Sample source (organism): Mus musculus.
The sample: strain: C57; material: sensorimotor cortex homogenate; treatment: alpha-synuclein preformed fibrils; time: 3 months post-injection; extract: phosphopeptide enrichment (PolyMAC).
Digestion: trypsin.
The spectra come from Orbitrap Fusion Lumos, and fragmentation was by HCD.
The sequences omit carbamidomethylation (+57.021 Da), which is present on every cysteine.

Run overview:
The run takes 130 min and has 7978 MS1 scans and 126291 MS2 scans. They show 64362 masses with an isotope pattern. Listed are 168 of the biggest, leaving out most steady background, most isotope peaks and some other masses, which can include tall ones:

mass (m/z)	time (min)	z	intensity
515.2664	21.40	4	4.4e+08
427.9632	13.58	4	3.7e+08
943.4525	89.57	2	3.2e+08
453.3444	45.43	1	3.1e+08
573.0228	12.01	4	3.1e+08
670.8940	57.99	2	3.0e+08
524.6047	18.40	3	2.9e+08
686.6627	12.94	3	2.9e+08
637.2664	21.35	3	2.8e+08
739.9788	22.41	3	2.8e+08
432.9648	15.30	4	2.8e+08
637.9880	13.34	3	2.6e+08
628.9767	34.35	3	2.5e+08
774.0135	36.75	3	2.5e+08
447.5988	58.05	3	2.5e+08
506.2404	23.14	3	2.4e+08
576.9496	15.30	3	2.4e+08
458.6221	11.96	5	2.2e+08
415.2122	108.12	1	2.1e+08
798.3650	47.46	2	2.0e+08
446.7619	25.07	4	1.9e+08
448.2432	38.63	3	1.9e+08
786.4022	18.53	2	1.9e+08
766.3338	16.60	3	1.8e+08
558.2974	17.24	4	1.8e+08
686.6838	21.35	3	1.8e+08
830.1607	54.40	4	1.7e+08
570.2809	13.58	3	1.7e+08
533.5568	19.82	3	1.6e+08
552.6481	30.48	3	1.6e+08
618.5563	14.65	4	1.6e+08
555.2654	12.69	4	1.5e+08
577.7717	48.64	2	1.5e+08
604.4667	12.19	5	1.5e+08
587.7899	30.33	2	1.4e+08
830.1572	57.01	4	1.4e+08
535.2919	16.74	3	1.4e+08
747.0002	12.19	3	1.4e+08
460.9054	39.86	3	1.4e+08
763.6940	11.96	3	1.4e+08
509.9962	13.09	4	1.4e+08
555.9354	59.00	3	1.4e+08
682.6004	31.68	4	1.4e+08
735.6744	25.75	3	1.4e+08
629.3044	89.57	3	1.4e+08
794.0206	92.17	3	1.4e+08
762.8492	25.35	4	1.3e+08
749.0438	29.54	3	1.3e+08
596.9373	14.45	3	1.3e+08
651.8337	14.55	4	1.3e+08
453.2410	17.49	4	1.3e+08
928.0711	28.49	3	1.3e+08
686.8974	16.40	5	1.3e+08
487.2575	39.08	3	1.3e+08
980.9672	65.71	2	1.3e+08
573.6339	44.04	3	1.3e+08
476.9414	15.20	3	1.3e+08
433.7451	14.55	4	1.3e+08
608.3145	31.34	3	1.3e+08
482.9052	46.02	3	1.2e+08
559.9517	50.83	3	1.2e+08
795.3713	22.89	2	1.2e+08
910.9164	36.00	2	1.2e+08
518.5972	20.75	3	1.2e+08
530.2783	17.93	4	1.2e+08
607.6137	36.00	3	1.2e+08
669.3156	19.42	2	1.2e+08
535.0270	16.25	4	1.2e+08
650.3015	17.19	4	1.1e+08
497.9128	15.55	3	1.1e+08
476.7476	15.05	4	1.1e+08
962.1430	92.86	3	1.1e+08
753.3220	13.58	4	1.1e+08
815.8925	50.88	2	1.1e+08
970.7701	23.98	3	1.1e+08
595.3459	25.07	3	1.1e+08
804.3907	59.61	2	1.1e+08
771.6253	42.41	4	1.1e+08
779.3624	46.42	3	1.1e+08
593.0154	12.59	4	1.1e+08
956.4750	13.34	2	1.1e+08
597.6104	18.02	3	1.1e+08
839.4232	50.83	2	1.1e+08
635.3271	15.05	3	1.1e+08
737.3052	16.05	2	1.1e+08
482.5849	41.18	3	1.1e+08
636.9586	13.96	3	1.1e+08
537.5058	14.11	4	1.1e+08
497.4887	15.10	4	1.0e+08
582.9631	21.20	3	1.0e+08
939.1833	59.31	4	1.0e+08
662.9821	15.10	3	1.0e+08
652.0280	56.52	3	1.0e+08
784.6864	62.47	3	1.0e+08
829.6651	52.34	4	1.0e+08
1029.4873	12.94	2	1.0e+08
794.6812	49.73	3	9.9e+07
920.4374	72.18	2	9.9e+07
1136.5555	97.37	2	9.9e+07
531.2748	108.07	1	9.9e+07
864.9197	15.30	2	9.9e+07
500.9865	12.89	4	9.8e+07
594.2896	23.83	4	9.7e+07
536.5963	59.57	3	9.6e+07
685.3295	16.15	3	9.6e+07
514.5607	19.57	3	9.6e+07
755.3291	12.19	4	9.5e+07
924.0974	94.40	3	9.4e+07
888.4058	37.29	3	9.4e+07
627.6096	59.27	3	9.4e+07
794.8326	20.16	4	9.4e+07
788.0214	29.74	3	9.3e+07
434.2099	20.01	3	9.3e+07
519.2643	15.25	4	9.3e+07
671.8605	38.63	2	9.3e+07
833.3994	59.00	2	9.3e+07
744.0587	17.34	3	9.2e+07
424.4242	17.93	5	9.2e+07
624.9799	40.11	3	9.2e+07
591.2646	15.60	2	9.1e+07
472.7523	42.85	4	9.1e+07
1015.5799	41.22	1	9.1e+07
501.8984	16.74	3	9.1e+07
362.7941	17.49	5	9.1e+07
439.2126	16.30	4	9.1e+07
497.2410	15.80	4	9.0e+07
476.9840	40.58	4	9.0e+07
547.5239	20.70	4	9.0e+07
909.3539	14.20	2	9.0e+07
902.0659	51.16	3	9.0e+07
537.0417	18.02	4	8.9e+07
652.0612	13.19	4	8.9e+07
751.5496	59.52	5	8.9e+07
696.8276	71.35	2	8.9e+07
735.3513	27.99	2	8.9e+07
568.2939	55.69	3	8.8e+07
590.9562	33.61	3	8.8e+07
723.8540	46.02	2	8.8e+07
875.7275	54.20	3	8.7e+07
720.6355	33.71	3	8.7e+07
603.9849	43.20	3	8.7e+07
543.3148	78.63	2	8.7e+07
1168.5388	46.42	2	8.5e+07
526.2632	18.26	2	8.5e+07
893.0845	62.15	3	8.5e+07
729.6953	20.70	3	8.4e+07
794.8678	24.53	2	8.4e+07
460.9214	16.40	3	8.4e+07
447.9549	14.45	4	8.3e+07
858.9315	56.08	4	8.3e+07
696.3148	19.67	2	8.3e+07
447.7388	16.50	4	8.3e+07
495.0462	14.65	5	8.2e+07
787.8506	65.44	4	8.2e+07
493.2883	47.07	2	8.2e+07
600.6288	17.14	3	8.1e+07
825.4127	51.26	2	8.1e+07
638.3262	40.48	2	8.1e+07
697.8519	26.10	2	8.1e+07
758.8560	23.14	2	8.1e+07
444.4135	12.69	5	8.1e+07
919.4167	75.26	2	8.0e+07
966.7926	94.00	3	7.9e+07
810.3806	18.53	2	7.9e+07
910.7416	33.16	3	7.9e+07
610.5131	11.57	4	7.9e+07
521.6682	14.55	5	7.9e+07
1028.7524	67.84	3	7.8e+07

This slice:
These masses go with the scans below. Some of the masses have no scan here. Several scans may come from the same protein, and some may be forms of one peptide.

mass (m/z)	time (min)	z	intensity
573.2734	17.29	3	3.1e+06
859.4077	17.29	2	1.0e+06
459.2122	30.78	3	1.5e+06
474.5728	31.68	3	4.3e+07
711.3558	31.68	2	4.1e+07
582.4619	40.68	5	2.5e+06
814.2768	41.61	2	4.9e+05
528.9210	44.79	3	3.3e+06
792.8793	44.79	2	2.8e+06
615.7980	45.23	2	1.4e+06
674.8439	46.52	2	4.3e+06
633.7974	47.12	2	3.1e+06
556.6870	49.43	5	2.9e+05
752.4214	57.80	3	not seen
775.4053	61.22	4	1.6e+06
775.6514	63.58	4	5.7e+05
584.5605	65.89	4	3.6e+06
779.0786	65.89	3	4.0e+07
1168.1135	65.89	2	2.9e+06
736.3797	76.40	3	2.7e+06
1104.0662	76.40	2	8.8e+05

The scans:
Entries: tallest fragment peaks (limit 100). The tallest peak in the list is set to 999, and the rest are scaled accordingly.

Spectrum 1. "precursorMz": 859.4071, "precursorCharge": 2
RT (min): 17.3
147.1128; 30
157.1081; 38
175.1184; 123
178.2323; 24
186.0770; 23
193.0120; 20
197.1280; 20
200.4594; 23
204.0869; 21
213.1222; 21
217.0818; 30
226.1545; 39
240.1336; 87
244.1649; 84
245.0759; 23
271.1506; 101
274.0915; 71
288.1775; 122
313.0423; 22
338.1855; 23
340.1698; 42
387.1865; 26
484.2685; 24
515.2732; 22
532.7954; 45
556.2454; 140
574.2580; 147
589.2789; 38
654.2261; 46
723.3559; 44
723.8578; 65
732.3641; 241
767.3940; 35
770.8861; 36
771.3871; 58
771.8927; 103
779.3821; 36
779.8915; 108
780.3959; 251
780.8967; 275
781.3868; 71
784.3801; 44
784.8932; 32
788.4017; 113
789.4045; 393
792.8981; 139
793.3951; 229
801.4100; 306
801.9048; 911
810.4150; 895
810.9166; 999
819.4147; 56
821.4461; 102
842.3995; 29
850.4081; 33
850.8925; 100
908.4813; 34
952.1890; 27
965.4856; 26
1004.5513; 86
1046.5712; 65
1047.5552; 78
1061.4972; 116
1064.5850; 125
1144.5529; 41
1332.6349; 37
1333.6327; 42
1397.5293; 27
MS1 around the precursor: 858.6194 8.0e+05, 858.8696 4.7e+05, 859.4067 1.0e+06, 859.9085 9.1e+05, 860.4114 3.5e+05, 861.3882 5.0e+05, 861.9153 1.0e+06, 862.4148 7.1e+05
Proposed peptide: RNS(+79.97)TDSRPVSVTYR - good, 90% / RNST(+79.97)DSRPVSVTYR - speculative, 10%
The fragments leave the site open.
Source protein: WD repeat-containing protein 20 (Wdr20, Q3UWE6)
Ions assigned (top candidate): 175.1184 = y1; 338.1855 = y2; 821.4461 = y7; 1064.5850 = y9; 532.7954 = y9 2+; 271.1506 = b2; 654.2261 = b5; 157.1081 = y1-H2O; 1046.5712 = y9-H2O; 1047.5552 = y9-NH3; 732.3641 = y13-H3PO4 2+; 340.1698 = b3-H3PO4; 556.2454 = b5-H3PO4; 723.3559 = b13-H3PO4 2+; 810.4150 = precursor-H3PO4 2+; 850.4081 = precursor-H2O 2+; 850.8925 = precursor-NH3 2+; 723.8578 = b13-H3PO4 2+ iso1; 810.9166 = precursor-H3PO4 2+ iso1

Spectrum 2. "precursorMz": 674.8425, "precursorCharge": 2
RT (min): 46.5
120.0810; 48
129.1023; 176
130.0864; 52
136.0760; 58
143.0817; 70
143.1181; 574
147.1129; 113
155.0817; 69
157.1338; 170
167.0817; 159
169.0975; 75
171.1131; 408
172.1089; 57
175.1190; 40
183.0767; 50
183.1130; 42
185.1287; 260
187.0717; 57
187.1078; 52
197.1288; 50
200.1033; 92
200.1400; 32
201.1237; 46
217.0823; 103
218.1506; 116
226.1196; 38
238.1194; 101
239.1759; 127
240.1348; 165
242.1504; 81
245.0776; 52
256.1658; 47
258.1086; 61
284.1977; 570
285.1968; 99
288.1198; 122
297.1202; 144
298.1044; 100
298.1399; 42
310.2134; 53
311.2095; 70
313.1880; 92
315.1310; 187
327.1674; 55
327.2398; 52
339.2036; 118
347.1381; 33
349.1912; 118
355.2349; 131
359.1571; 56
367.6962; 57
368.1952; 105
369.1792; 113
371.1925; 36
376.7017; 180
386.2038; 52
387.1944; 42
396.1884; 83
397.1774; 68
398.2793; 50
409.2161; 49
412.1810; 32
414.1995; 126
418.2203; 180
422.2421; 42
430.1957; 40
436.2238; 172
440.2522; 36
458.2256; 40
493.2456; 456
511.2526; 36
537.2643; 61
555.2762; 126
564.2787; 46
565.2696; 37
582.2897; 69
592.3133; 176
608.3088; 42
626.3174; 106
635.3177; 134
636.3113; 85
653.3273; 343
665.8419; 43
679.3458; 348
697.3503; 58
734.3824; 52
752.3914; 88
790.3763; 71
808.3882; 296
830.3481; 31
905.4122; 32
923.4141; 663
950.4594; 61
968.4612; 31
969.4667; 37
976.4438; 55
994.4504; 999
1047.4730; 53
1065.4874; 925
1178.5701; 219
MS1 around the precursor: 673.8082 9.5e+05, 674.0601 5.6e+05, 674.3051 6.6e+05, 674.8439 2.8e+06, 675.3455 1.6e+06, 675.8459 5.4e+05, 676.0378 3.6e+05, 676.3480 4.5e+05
Proposed peptide: GILAADESVGSMAK - firm, 99%
Source protein: Fructose-bisphosphate aldolase C (Aldoc, P05063)
Ions assigned: 147.1129 = y1; 218.1506 = y2; 349.1912 = y3; 436.2238 = y4; 493.2456 = y5; 592.3133 = y6; 679.3458 = y7; 808.3882 = y8; 923.4141 = y9; 994.4504 = y10; 1065.4874 = y11; 1178.5701 = y12; 171.1131 = b2; 284.1977 = b3; 355.2349 = b4; 129.1023 = y1-H2O; 130.0864 = y1-NH3; 200.1400 = y2-H2O; 201.1237 = y2-NH3; 790.3763 = y8-H2O; 396.1884 = y8-NH3 2+; 905.4122 = y9-H2O; 976.4438 = y10-H2O; 1047.4730 = y11-H2O; 143.1181 = a2; 327.2398 = a4; 665.8419 = precursor-H2O 2+; 143.0817 = AA internal; 157.1338 = LA-CO internal; 169.0975 = SV-H2O internal; 185.1287 = LA internal; 187.0717 = AD internal; 187.1078 = SV internal; 217.0823 = ES internal; 245.0776 = DE internal; 256.1658 = LAA internal; 258.1086 = AAD internal; 347.1381 = GSMA internal; 371.1925 = LAAD internal

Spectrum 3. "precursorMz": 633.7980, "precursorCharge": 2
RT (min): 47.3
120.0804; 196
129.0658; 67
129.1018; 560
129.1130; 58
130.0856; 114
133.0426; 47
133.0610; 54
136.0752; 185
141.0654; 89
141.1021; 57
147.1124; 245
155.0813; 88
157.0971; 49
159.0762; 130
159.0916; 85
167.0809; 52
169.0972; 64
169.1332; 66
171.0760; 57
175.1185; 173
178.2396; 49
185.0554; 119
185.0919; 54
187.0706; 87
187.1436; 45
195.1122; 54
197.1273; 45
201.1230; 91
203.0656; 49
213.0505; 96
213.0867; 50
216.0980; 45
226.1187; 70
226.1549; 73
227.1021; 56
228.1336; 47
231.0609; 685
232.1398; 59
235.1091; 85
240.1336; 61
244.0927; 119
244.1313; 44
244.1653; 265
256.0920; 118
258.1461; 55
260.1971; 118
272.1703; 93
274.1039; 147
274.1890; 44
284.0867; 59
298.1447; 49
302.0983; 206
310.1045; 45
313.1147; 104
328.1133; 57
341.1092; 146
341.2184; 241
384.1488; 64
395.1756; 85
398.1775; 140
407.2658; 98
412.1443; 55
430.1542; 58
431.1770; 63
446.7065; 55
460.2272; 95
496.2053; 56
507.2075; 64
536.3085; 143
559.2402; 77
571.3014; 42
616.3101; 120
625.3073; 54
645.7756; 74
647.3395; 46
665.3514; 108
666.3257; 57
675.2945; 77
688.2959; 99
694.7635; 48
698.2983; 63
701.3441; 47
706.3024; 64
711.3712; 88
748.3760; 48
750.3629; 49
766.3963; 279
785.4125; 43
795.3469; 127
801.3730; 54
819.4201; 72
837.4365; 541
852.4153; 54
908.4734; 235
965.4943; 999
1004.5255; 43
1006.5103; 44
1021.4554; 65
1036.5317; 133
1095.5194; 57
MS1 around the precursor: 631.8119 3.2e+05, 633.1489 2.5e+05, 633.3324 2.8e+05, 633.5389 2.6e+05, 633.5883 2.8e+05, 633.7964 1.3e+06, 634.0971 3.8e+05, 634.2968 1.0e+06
Proposed peptide: DN(+0.98)AGAATEEFIK - good, 95%
Source protein: Fructose-bisphosphate aldolase C (Aldoc, P05063)
Ions assigned: 147.1124 = y1; 260.1971 = y2; 407.2658 = y3; 536.3085 = y4; 665.3514 = y5; 766.3963 = y6; 837.4365 = y7; 908.4734 = y8; 965.4943 = y9; 1036.5317 = y10; 231.0609 = b2; 302.0983 = b3; 430.1542 = b5; 129.1018 = y1-H2O; 130.0856 = y1-NH3; 647.3395 = y5-H2O; 819.4201 = y7-H2O; 213.0505 = b2-H2O; 284.0867 = b3-H2O; 341.1092 = b4-H2O; 412.1443 = b5-H2O; 203.0656 = a2; 274.1039 = a3; 129.0658 = AG internal; 159.0762 = N(+0.98)A-CO internal; 187.0706 = N(+0.98)A internal; 226.1187 = AAT-H2O internal; 244.0927 = N(+0.98)AG internal; 244.1313 = AAT internal; 431.1770 = ATEE internal; 507.2075 = TEEF internal; 120.0804 = immonium F

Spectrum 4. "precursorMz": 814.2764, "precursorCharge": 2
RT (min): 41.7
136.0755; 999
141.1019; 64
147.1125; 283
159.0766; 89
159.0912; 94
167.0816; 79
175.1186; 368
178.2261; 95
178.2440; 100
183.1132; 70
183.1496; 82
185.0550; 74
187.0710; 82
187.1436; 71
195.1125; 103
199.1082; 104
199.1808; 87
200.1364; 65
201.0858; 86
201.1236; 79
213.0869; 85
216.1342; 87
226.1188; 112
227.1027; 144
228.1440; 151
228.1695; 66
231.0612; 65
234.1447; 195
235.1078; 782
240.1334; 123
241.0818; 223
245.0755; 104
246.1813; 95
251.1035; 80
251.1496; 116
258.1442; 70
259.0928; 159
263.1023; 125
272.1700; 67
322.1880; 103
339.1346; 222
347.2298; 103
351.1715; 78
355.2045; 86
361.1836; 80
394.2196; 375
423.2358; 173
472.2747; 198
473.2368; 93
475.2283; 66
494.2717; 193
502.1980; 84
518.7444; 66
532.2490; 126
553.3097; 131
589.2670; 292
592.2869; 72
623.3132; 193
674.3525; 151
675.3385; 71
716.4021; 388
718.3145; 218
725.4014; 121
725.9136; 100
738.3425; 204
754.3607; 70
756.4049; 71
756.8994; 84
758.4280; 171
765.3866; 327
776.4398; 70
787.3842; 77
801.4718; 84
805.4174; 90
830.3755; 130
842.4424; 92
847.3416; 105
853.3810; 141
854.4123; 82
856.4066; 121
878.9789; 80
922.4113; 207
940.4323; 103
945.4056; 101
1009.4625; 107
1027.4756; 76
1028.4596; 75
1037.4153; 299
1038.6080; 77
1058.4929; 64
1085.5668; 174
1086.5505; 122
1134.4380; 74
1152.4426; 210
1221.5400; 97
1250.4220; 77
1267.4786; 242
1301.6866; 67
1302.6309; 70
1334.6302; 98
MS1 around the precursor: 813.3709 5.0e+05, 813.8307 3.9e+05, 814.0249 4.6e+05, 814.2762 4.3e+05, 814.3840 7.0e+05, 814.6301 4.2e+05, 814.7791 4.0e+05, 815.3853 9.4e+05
Proposed peptide: DFDDDS(+79.97)DDEATFR - firm, 99%
Source protein: Poly(A) binding protein, cytoplasmic 1-like 2A (Pabpc1l2a, A0ABA7IW68)
Ions assigned: 175.1186 = y1; 322.1880 = y2; 423.2358 = y3; 494.2717 = y4; 623.3132 = y5; 738.3425 = y6; 1250.4220 = y10; 263.1023 = b2; 1037.4153 = y9-H3PO4; 1152.4426 = y10-H3PO4; 1267.4786 = y11-H3PO4; 235.1078 = a2

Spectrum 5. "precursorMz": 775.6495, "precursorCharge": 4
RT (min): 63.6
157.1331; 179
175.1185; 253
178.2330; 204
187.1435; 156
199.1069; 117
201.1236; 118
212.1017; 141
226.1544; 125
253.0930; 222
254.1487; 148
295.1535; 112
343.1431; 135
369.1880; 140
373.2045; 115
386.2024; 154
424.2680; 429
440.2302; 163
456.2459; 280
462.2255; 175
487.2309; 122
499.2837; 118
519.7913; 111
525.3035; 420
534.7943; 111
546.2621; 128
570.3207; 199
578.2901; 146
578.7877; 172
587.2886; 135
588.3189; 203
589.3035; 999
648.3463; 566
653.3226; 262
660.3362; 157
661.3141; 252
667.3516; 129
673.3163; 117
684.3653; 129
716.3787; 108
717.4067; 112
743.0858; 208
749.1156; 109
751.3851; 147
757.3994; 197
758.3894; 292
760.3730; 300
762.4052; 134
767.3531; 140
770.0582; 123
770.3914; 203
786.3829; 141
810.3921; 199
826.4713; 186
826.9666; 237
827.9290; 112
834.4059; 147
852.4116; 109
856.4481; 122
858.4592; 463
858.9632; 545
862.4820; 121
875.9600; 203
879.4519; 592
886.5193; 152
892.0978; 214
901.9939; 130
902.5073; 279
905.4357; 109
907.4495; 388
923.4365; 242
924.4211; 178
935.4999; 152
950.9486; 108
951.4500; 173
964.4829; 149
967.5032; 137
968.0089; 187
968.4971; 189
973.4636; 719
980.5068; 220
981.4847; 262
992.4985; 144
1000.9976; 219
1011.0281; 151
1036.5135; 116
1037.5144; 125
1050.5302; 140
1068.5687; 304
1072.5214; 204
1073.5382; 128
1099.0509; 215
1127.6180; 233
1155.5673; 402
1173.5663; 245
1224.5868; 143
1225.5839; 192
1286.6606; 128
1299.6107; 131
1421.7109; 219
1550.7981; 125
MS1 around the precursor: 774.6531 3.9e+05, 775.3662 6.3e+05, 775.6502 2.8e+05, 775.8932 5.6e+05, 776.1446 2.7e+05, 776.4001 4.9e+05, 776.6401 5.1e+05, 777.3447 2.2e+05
Proposed peptide: no reliable match

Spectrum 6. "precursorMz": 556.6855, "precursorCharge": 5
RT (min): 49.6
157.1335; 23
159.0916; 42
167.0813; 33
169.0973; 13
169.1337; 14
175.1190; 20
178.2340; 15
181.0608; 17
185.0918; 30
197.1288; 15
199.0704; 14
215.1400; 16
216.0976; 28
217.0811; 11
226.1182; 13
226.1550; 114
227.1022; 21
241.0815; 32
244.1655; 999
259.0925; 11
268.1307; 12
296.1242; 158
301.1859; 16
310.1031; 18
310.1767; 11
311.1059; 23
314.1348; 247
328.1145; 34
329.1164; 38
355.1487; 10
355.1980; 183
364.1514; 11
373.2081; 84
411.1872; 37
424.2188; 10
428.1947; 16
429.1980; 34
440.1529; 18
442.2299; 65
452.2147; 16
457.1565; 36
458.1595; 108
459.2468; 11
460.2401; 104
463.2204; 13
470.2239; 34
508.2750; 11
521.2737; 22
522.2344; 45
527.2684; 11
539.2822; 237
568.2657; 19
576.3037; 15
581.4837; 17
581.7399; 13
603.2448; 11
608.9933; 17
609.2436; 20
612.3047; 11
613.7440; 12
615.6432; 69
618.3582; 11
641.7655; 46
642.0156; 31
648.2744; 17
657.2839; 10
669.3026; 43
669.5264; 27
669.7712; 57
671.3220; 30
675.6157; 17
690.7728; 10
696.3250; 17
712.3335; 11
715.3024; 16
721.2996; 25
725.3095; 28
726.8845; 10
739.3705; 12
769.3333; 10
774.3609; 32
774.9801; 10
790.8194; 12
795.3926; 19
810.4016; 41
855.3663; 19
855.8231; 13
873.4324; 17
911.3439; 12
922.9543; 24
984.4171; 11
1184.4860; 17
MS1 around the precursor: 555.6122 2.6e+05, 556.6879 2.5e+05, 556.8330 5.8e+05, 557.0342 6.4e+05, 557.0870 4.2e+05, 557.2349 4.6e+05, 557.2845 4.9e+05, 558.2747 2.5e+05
Proposed peptide: VYEALYPVPQHELQQGQKPDFHR - good, 90%
Source protein: UPF0462 protein C4orf33 homolog (D3Ertd751e, Q8BGN2)
Ions assigned: 175.1190 = y1; 459.2468 = y3; 671.3220 = y5; 810.4016 = y13 2+; 922.9543 = y15 2+; 615.6432 = y15 3+; 463.2204 = b4; 576.3037 = b5; 739.3705 = b6; 612.3047 = y10-NH3 2+

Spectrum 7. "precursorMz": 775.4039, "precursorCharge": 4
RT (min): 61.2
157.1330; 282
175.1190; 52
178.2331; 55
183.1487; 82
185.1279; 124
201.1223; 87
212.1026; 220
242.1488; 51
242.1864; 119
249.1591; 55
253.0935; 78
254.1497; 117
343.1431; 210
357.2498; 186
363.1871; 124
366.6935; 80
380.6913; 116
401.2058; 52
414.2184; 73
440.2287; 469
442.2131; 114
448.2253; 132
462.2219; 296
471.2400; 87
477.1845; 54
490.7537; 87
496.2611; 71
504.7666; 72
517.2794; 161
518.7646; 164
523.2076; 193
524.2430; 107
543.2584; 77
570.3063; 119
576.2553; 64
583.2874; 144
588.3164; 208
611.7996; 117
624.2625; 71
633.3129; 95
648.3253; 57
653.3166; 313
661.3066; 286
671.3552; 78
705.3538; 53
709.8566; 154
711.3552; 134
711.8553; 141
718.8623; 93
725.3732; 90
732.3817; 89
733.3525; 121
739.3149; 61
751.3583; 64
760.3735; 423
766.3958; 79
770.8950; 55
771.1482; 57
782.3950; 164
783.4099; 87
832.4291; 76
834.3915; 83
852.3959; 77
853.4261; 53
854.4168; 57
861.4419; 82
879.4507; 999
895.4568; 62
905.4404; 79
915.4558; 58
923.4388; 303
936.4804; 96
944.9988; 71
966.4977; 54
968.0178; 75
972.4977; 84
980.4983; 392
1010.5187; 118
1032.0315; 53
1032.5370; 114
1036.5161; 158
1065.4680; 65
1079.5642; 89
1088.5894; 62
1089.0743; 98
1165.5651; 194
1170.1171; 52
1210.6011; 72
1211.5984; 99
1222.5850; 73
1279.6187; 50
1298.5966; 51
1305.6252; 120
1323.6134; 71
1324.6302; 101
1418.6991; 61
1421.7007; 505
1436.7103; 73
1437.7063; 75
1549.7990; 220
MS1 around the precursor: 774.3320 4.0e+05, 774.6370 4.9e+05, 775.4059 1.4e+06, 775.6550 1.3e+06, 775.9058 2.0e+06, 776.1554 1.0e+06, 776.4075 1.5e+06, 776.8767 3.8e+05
Proposed peptide: ALSDHHVYLEGTLLKPNMVTPGHACPIK - firm, 99%
Source protein: Fructose-bisphosphate aldolase C (Aldoc, P05063)
Ions assigned: 357.2498 = y3; 517.2794 = y4; 588.3164 = y5; 725.3732 = y6; 363.1871 = y6 2+; 782.3950 = y7; 879.4507 = y8; 440.2287 = y8 2+; 980.4983 = y9; 490.7537 = y9 2+; 1079.5642 = y10; 1210.6011 = y11; 1421.7007 = y13; 711.3552 = y13 2+; 1032.0315 = y19 2+; 1088.5894 = y20 2+; 1170.1171 = y21 2+; 185.1279 = b2; 524.2430 = b5; 661.3066 = b6; 760.3735 = b7; 380.6913 = b7 2+; 923.4388 = b8; 462.2219 = b8 2+; 1036.5161 = b9; 518.7646 = b9 2+; 1165.5651 = b10; 583.2874 = b10 2+; 1222.5850 = b11; 611.7996 = b11 2+; 1436.7103 = b13; 718.8623 = b13 2+; 1549.7990 = b14; 944.9988 = b17 2+; 1010.5187 = b18 2+; 861.4419 = b24 3+; 242.1864 = y2-H2O; 254.1497 = b3-H2O; 1305.6252 = b12-H2O; 653.3166 = b12-H2O 2+; 1418.6991 = b13-H2O; 709.8566 = b13-H2O 2+; 766.3958 = b14-H2O 2+; 936.4804 = b17-NH3 2+; 157.1330 = a2; 633.3129 = a6; 732.3817 = a7; 770.8950 = precursor-H2O 4+; 771.1482 = precursor-NH3 4+; 201.1223 = LS internal; 212.1026 = PN internal; 253.0935 = DH internal; 343.1431 = PNM internal; 401.2058 = LEGT internal; 442.2131 = PNMV internal; 471.2400 = KPNM internal; 477.1845 = SDHH internal; 523.2076 = PGHAC internal; 543.2584 = PNMVT internal; 711.8553 = y13 2+ iso1; 1032.5370 = y19 2+ iso1; 1211.5984 = y11 iso1; 1437.7063 = b13 iso1

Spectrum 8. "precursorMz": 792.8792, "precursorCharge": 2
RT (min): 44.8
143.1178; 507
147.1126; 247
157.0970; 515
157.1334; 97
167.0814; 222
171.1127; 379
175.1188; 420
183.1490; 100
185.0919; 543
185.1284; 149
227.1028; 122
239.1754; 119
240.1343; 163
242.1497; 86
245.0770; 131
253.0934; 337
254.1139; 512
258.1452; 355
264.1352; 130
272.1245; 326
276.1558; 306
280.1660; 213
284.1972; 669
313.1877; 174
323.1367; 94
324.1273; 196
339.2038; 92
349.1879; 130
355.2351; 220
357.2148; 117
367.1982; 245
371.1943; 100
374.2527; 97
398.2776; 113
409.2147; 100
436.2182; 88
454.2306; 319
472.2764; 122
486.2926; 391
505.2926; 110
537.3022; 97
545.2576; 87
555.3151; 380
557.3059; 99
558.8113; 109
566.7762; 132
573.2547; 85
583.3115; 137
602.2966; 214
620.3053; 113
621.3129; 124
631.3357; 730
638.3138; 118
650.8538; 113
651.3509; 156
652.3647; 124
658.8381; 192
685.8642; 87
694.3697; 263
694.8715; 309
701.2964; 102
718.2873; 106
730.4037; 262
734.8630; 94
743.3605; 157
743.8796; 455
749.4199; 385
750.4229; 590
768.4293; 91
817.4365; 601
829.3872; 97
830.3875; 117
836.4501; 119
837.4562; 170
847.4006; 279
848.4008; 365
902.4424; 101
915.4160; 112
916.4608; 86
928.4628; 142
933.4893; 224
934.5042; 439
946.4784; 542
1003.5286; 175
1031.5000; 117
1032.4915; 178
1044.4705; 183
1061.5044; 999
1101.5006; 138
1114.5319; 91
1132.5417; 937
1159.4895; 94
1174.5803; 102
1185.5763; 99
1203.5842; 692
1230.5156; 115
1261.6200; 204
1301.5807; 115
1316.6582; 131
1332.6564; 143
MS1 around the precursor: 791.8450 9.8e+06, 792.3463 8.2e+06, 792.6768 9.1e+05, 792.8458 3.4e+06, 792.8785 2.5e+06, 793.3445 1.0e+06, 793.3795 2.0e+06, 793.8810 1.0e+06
Compared with scan 2, the neutral mass is about 236.07 Da heavier. The peaks in common include scan 2's b2, b3 and b4. Shifted by that mass: scan 2's y7 to 915.4160 (y8 here), y8 to 1044.4705 (y9 here), y9 to 1159.4895 (y10 here), y10 to 1230.5156 (y11 here), y11 to 1301.5807 (y12 here).
Proposed peptide: GILAADESVGS(+79.97)MAKR - firm, 99%
Source protein: Fructose-bisphosphate aldolase C (Aldoc, P05063)
Ions assigned: 175.1188 = y1; 374.2527 = y3; 505.2926 = y4; 915.4160 = y8; 1044.4705 = y9; 1159.4895 = y10; 1230.5156 = y11; 1301.5807 = y12; 171.1127 = b2; 284.1972 = b3; 355.2351 = b4; 631.3357 = y6-H3PO4; 730.4037 = y7-H3PO4; 817.4365 = y8-H3PO4; 409.2147 = y8-H3PO4 2+; 946.4784 = y9-H3PO4; 1061.5044 = y10-H3PO4; 1132.5417 = y11-H3PO4; 566.7762 = y11-H3PO4 2+; 1203.5842 = y12-H3PO4; 602.2966 = y12-H3PO4 2+; 1316.6582 = y13-H3PO4; 658.8381 = y13-H3PO4 2+; 143.1178 = a2; 743.8796 = precursor-H3PO4 2+; 371.1943 = LAAD internal

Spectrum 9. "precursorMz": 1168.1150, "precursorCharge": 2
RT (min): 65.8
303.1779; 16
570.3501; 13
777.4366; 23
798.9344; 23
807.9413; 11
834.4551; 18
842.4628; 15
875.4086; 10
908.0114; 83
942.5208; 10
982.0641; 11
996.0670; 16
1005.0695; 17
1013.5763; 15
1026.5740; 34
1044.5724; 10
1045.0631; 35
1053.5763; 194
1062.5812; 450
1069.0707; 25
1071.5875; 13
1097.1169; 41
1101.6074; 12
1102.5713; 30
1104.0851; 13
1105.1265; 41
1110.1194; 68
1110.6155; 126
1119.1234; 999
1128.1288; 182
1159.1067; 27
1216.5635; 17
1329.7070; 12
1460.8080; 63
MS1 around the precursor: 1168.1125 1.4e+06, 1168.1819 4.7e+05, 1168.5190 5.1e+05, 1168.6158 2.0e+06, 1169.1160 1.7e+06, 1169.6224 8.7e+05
Proposed peptide: KGPAS(+79.97)PTRPAAPRPTEAPLLDL - good, 90%
Source protein: Isoform 6 of Dynamin-1 (Dnm1, P39053-6)
Ions assigned: 570.3501 = y5; 1460.8080 = y14; 908.0114 = y17 2+; 1104.0851 = y21 2+; 875.4086 = b8; 1045.0631 = b20 2+; 1102.5713 = b21 2+; 942.5208 = y18-H3PO4 2+; 1026.5740 = y20-H3PO4 2+; 777.4366 = b8-H3PO4; 798.9344 = b16-H3PO4 2+; 834.4551 = b17-H3PO4 2+; 996.0670 = b20-H3PO4 2+; 1053.5763 = b21-H3PO4 2+; 1119.1234 = precursor-H3PO4 2+; 1159.1067 = precursor-H2O 2+

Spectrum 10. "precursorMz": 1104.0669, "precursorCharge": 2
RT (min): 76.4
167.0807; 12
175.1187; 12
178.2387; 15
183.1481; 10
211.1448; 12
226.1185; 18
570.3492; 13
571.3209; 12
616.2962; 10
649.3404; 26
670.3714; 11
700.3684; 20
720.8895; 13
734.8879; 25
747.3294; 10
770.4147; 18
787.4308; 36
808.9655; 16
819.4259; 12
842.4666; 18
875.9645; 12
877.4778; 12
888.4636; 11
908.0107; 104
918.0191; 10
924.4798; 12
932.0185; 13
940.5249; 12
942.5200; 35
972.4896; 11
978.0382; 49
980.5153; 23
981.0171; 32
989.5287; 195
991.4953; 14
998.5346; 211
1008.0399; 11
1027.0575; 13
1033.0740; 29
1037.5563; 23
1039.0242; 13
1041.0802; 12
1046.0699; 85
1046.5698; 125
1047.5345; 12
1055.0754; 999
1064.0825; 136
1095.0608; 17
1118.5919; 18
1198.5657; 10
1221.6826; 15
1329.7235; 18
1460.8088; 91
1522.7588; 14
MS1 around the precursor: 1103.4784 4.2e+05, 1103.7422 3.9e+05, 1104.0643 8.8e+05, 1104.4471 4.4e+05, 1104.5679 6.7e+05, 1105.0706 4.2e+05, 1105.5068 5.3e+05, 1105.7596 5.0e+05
Against scan 9, this peptide measures about 128.10 Da lighter. Shared peaks include scan 9's y5, y14 and y17 2+. Moved by the same mass, divided by the ion's charge: scan 9's b8 to 747.3294 (b7 here), b20 2+ to 981.0171 (b19 2+ here).
Proposed peptide: GPAS(+79.97)PTRPAAPRPTEAPLLDL - firm, 98%
Source protein: Isoform 6 of Dynamin-1 (Dnm1, P39053-6)
Ions assigned: 570.3492 = y5; 770.4147 = y7; 1221.6826 = y11; 1460.8088 = y14; 808.9655 = y15 2+; 908.0107 = y17 2+; 991.4953 = y18 2+; 226.1185 = b3; 747.3294 = b7; 924.4798 = b18 2+; 981.0171 = b19 2+; 942.5200 = y18-H3PO4 2+; 978.0382 = y19-H3PO4 2+; 649.3404 = b7-H3PO4; 888.4636 = b10-H3PO4; 571.3209 = b12-H3PO4 2+; 670.3714 = b14-H3PO4 2+; 734.8879 = b15-H3PO4 2+; 932.0185 = b19-H3PO4 2+; 972.4896 = b19-NH3 2+; 989.5287 = b20-H3PO4 2+; 1055.0754 = precursor-H3PO4 2+; 1095.0608 = precursor-H2O 2+; 183.1481 = PL-CO internal; 211.1448 = PL internal

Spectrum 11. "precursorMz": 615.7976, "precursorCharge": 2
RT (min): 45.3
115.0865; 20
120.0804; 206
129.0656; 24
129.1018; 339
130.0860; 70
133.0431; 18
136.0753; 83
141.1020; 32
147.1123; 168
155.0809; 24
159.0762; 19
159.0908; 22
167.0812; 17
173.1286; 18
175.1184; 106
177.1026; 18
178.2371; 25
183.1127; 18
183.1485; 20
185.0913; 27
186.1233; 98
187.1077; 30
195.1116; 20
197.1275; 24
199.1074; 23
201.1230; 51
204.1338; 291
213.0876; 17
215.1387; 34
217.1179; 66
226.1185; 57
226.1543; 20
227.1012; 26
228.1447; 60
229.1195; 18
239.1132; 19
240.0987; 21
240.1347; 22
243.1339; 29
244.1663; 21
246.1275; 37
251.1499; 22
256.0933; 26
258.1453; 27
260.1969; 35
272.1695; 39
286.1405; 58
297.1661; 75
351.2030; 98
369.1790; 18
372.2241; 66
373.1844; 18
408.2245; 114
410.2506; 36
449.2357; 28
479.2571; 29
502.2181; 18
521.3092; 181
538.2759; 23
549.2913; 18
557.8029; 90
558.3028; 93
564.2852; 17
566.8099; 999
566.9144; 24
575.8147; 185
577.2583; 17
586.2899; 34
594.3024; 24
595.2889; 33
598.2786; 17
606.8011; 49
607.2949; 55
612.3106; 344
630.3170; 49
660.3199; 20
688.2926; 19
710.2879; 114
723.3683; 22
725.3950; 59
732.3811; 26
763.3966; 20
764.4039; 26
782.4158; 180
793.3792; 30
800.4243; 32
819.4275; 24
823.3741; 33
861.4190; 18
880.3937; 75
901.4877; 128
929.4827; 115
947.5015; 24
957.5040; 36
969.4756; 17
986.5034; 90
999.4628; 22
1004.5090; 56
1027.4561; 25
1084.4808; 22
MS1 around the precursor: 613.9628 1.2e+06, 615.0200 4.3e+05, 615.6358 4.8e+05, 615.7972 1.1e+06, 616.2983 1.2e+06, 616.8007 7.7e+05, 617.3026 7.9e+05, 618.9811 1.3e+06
Proposed peptide: RAS(+79.97)LSDIGFGK - firm, 98%
Source protein: Cyclin-dependent kinase 18 (Cdk18, Q04899)
Ions assigned: 147.1123 = y1; 204.1338 = y2; 351.2030 = y3; 408.2245 = y4; 521.3092 = y5; 723.3683 = y7; 228.1447 = b2; 710.2879 = b6; 823.3741 = b7; 880.3937 = b8; 1027.4561 = b9; 1084.4808 = b10; 129.1018 = y1-H2O; 130.0860 = y1-NH3; 186.1233 = y2-H2O; 187.1077 = y2-NH3; 819.4275 = y8-NH3; 297.1661 = b3-H3PO4; 410.2506 = b4-H3PO4; 612.3106 = b6-H3PO4; 725.3950 = b7-H3PO4; 782.4158 = b8-H3PO4; 929.4827 = b9-H3PO4; 986.5034 = b10-H3PO4; 999.4628 = a9; 566.8099 = precursor-H3PO4 2+; 173.1286 = LS-CO internal; 183.1127 = LS-H2O internal; 201.1230 = LS internal; 229.1195 = DI internal; 286.1405 = DIG internal; 120.0804 = immonium F

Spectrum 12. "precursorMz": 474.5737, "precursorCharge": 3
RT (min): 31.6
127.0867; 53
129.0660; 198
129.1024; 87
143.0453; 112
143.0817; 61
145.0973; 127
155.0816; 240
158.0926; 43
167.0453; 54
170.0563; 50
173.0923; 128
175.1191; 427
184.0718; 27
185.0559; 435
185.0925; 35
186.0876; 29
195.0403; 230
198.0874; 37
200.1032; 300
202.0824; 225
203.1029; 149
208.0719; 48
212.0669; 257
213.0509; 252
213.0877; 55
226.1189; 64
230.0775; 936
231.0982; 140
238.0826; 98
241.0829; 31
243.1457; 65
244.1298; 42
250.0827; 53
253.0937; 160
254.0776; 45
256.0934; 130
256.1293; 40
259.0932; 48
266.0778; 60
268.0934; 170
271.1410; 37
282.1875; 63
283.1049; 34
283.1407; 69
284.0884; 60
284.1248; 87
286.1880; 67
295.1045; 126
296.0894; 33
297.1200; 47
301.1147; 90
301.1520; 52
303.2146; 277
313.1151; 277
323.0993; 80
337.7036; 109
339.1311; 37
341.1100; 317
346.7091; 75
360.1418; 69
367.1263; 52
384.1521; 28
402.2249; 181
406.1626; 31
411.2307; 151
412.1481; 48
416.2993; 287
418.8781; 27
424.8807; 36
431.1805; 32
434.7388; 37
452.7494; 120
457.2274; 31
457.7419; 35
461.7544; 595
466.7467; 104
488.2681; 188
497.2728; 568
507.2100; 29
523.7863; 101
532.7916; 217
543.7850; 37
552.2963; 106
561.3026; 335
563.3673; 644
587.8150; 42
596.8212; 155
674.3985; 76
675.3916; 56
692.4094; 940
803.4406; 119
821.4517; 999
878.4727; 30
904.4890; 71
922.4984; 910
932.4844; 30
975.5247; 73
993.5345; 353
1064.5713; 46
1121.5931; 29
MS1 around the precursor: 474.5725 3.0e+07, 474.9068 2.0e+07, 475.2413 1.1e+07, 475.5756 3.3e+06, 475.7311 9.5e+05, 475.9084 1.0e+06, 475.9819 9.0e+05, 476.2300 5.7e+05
Proposed peptide: DNAGAATEEFIKR - firm, 99%
Source protein: Fructose-bisphosphate aldolase C (Aldoc, P05063)
Ions assigned: 175.1191 = y1; 303.2146 = y2; 416.2993 = y3; 563.3673 = y4; 282.1875 = y4 2+; 692.4094 = y5; 346.7091 = y5 2+; 821.4517 = y6; 411.2307 = y6 2+; 922.4984 = y7; 461.7544 = y7 2+; 993.5345 = y8; 497.2728 = y8 2+; 1064.5713 = y9; 532.7916 = y9 2+; 1121.5931 = y10; 561.3026 = y10 2+; 596.8212 = y11 2+; 230.0775 = b2; 301.1147 = b3; 158.0926 = y1-NH3; 286.1880 = y2-NH3; 674.3985 = y5-H2O; 337.7036 = y5-H2O 2+; 803.4406 = y6-H2O; 402.2249 = y6-H2O 2+; 904.4890 = y7-H2O; 452.7494 = y7-H2O 2+; 975.5247 = y8-H2O; 488.2681 = y8-H2O 2+; 523.7863 = y9-H2O 2+; 552.2963 = y10-H2O 2+; 587.8150 = y11-H2O 2+; 212.0669 = b2-H2O; 213.0509 = b2-NH3; 283.1049 = b3-H2O; 284.0884 = b3-NH3; 341.1100 = b4-NH3; 412.1481 = b5-NH3; 202.0824 = a2; 129.0660 = AG internal; 143.0817 = AA internal; 145.0973 = AT-CO internal; 155.0816 = AT-H2O internal; 173.0923 = AT internal; 186.0876 = NA internal; 200.1032 = AGA internal; 203.1029 = TE-CO internal; 213.0877 = TE-H2O internal; 226.1189 = AAT-H2O internal; 231.0982 = TE internal; 241.0829 = EE-H2O internal; 244.1298 = AAT internal; 259.0932 = EE internal; 271.1410 = AGAA internal; 301.1520 = GAAT internal; 360.1418 = TEE internal; 406.1626 = EEF internal; 431.1805 = ATEE internal; 507.2100 = TEEF internal

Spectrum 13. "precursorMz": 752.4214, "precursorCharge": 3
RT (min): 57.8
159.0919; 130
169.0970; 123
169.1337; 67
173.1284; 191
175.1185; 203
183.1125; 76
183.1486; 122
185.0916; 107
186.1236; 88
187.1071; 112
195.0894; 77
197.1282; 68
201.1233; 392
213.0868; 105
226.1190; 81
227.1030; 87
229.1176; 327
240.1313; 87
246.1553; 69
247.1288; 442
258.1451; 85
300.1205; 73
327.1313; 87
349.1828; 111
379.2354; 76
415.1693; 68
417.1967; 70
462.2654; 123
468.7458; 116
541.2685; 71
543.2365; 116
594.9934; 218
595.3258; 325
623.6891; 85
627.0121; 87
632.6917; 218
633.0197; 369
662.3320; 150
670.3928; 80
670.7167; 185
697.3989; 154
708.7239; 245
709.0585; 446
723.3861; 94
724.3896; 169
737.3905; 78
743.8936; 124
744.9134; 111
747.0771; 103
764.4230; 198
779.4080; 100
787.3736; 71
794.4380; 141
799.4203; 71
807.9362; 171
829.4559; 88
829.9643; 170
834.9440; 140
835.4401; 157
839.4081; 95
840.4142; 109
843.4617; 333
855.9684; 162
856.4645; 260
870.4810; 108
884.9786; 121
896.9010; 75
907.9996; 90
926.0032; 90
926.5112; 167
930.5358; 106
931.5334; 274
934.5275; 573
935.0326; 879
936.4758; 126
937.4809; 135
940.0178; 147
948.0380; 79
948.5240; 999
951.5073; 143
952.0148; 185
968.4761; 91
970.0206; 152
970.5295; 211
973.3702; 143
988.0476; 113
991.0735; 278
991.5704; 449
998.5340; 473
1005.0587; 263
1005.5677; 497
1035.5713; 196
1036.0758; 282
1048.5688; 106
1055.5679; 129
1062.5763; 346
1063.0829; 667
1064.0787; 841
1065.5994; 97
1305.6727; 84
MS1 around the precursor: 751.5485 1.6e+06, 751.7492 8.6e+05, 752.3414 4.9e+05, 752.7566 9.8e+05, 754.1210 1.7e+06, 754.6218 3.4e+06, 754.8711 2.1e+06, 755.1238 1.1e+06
Against scan 9, the neutral mass is about 79.97 Da lighter. The peaks in common include scan 9's y17 2+. Moved by the same mass, divided by the ion's charge: that scan's b20 2+ to 1005.0587, b21 2+ to 1062.5763, y21 2+ to 1064.0787.
Proposed peptide: KGPASPTRPAAPRPTEAPLLDL - good, 90%
Source protein: Isoform 6 of Dynamin-1 (Dnm1, P39053-6)
Ions assigned: 247.1288 = y2; 907.9996 = y17 2+; 1035.5713 = y20 2+; 1064.0787 = y21 2+; 186.1236 = b2; 807.9362 = b16 2+; 843.4617 = b17 2+; 948.5240 = b19 2+; 1005.0587 = b20 2+; 1062.5763 = b21 2+; 229.1176 = y2-H2O; 1055.5679 = y21-NH3 2+; 169.0970 = b2-NH3; 799.4203 = b16-NH3 2+; 834.9440 = b17-NH3 2+; 940.0178 = b19-NH3 2+; 226.1190 = GPA internal; 240.1313 = PAA internal; 835.4401 = b17-NH3 2+ iso1; 1005.5677 = b20 2+ iso1; 1036.0758 = y20 2+ iso1; 1063.0829 = b21 2+ iso1

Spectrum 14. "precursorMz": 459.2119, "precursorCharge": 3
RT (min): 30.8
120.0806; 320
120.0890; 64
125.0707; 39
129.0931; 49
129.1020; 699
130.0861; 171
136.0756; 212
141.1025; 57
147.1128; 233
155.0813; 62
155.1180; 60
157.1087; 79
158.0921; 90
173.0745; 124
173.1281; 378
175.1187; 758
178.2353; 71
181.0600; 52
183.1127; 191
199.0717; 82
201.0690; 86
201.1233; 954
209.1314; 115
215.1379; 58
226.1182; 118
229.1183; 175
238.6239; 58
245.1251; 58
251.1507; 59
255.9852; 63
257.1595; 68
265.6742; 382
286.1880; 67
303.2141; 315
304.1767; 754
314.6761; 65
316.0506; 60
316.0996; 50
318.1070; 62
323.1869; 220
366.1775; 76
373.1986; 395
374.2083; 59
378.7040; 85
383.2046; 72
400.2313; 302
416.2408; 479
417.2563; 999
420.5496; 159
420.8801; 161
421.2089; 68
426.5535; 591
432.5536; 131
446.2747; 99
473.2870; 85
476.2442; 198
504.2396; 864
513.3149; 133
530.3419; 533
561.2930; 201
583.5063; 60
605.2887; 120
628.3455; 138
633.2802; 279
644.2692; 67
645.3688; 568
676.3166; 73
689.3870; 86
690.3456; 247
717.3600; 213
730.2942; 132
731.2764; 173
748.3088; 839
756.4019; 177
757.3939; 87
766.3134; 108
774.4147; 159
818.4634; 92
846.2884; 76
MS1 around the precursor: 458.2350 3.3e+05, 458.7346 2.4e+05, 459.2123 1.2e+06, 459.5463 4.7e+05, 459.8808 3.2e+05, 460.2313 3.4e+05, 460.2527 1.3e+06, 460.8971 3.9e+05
Proposed peptide: RFS(+79.97)MEDLNKR - firm, 99%
Source protein: Cyclin-dependent kinase 18 (Cdk18, Q04899)
Ions assigned: 175.1187 = y1; 303.2141 = y2; 417.2563 = y3; 209.1314 = y3 2+; 530.3419 = y4; 265.6742 = y4 2+; 645.3688 = y5; 323.1869 = y5 2+; 774.4147 = y6; 304.1767 = b2; 846.2884 = b6; 157.1087 = y1-H2O; 158.0921 = y1-NH3; 286.1880 = y2-NH3; 400.2313 = y3-NH3; 513.3149 = y4-NH3; 257.1595 = y4-NH3 2+; 628.3455 = y5-NH3; 314.6761 = y5-NH3 2+; 756.4019 = y6-H2O; 757.3939 = y6-NH3; 378.7040 = y6-H2O 2+; 373.1986 = b3-H3PO4; 504.2396 = b4-H3PO4; 633.2802 = b5-H3PO4; 748.3088 = b6-H3PO4; 426.5535 = precursor-H3PO4 3+; 201.1233 = DL-CO internal; 229.1183 = DL internal; 120.0806 = immonium F

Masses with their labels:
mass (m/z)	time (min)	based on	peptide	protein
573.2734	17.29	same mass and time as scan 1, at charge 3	RNS(+79.97)TDSRPVSVTYR (site uncertain)	Wdr20
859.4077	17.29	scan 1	RNS(+79.97)TDSRPVSVTYR (site uncertain)	Wdr20
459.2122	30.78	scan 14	RFS(+79.97)MEDLNKR	Cdk18
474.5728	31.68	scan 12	DNAGAATEEFIKR	Aldoc
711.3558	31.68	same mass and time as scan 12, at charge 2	DNAGAATEEFIKR	Aldoc
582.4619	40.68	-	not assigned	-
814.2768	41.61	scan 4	DFDDDS(+79.97)DDEATFR	Pabpc1l2a
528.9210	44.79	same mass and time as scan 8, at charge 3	GILAADESVGS(+79.97)MAKR	Aldoc
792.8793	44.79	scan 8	GILAADESVGS(+79.97)MAKR	Aldoc
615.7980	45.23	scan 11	RAS(+79.97)LSDIGFGK	Cdk18
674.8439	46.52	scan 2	GILAADESVGSMAK	Aldoc
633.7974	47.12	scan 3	DN(+0.98)AGAATEEFIK	Aldoc
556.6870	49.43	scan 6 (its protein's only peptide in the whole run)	VYEALYPVPQHELQQGQKPDFHR	D3Ertd751e (rests on one peptide)
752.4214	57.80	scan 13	KGPASPTRPAAPRPTEAPLLDL	Dnm1
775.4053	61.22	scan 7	ALSDHHVYLEGTLLKPNMVTPGHACPIK	Aldoc
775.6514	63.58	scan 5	not assigned	-
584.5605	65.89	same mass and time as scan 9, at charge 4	KGPAS(+79.97)PTRPAAPRPTEAPLLDL	Dnm1
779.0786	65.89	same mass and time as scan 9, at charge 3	KGPAS(+79.97)PTRPAAPRPTEAPLLDL	Dnm1
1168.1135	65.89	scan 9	KGPAS(+79.97)PTRPAAPRPTEAPLLDL	Dnm1
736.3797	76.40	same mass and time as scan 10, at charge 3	GPAS(+79.97)PTRPAAPRPTEAPLLDL	Dnm1
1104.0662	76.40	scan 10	GPAS(+79.97)PTRPAAPRPTEAPLLDL	Dnm1

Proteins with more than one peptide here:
- Scans 2, 3, 7, 8 and 12: 5 peptides of Fructose-bisphosphate aldolase C (Aldoc, P05063). These scans cover residues 29-43, 216-243 and 319-331 of its 363 residues.
- Scans 9, 10 and 13: 2 peptides of Isoform 6 of Dynamin-1 (Dnm1, P39053-6). These scans cover residues 843-864 of its 864 residues.
- Scans 11 and 14: 2 peptides of Cyclin-dependent kinase 18 (Cdk18, Q04899). These scans cover residues 64-73 and 107-117 of its 451 residues.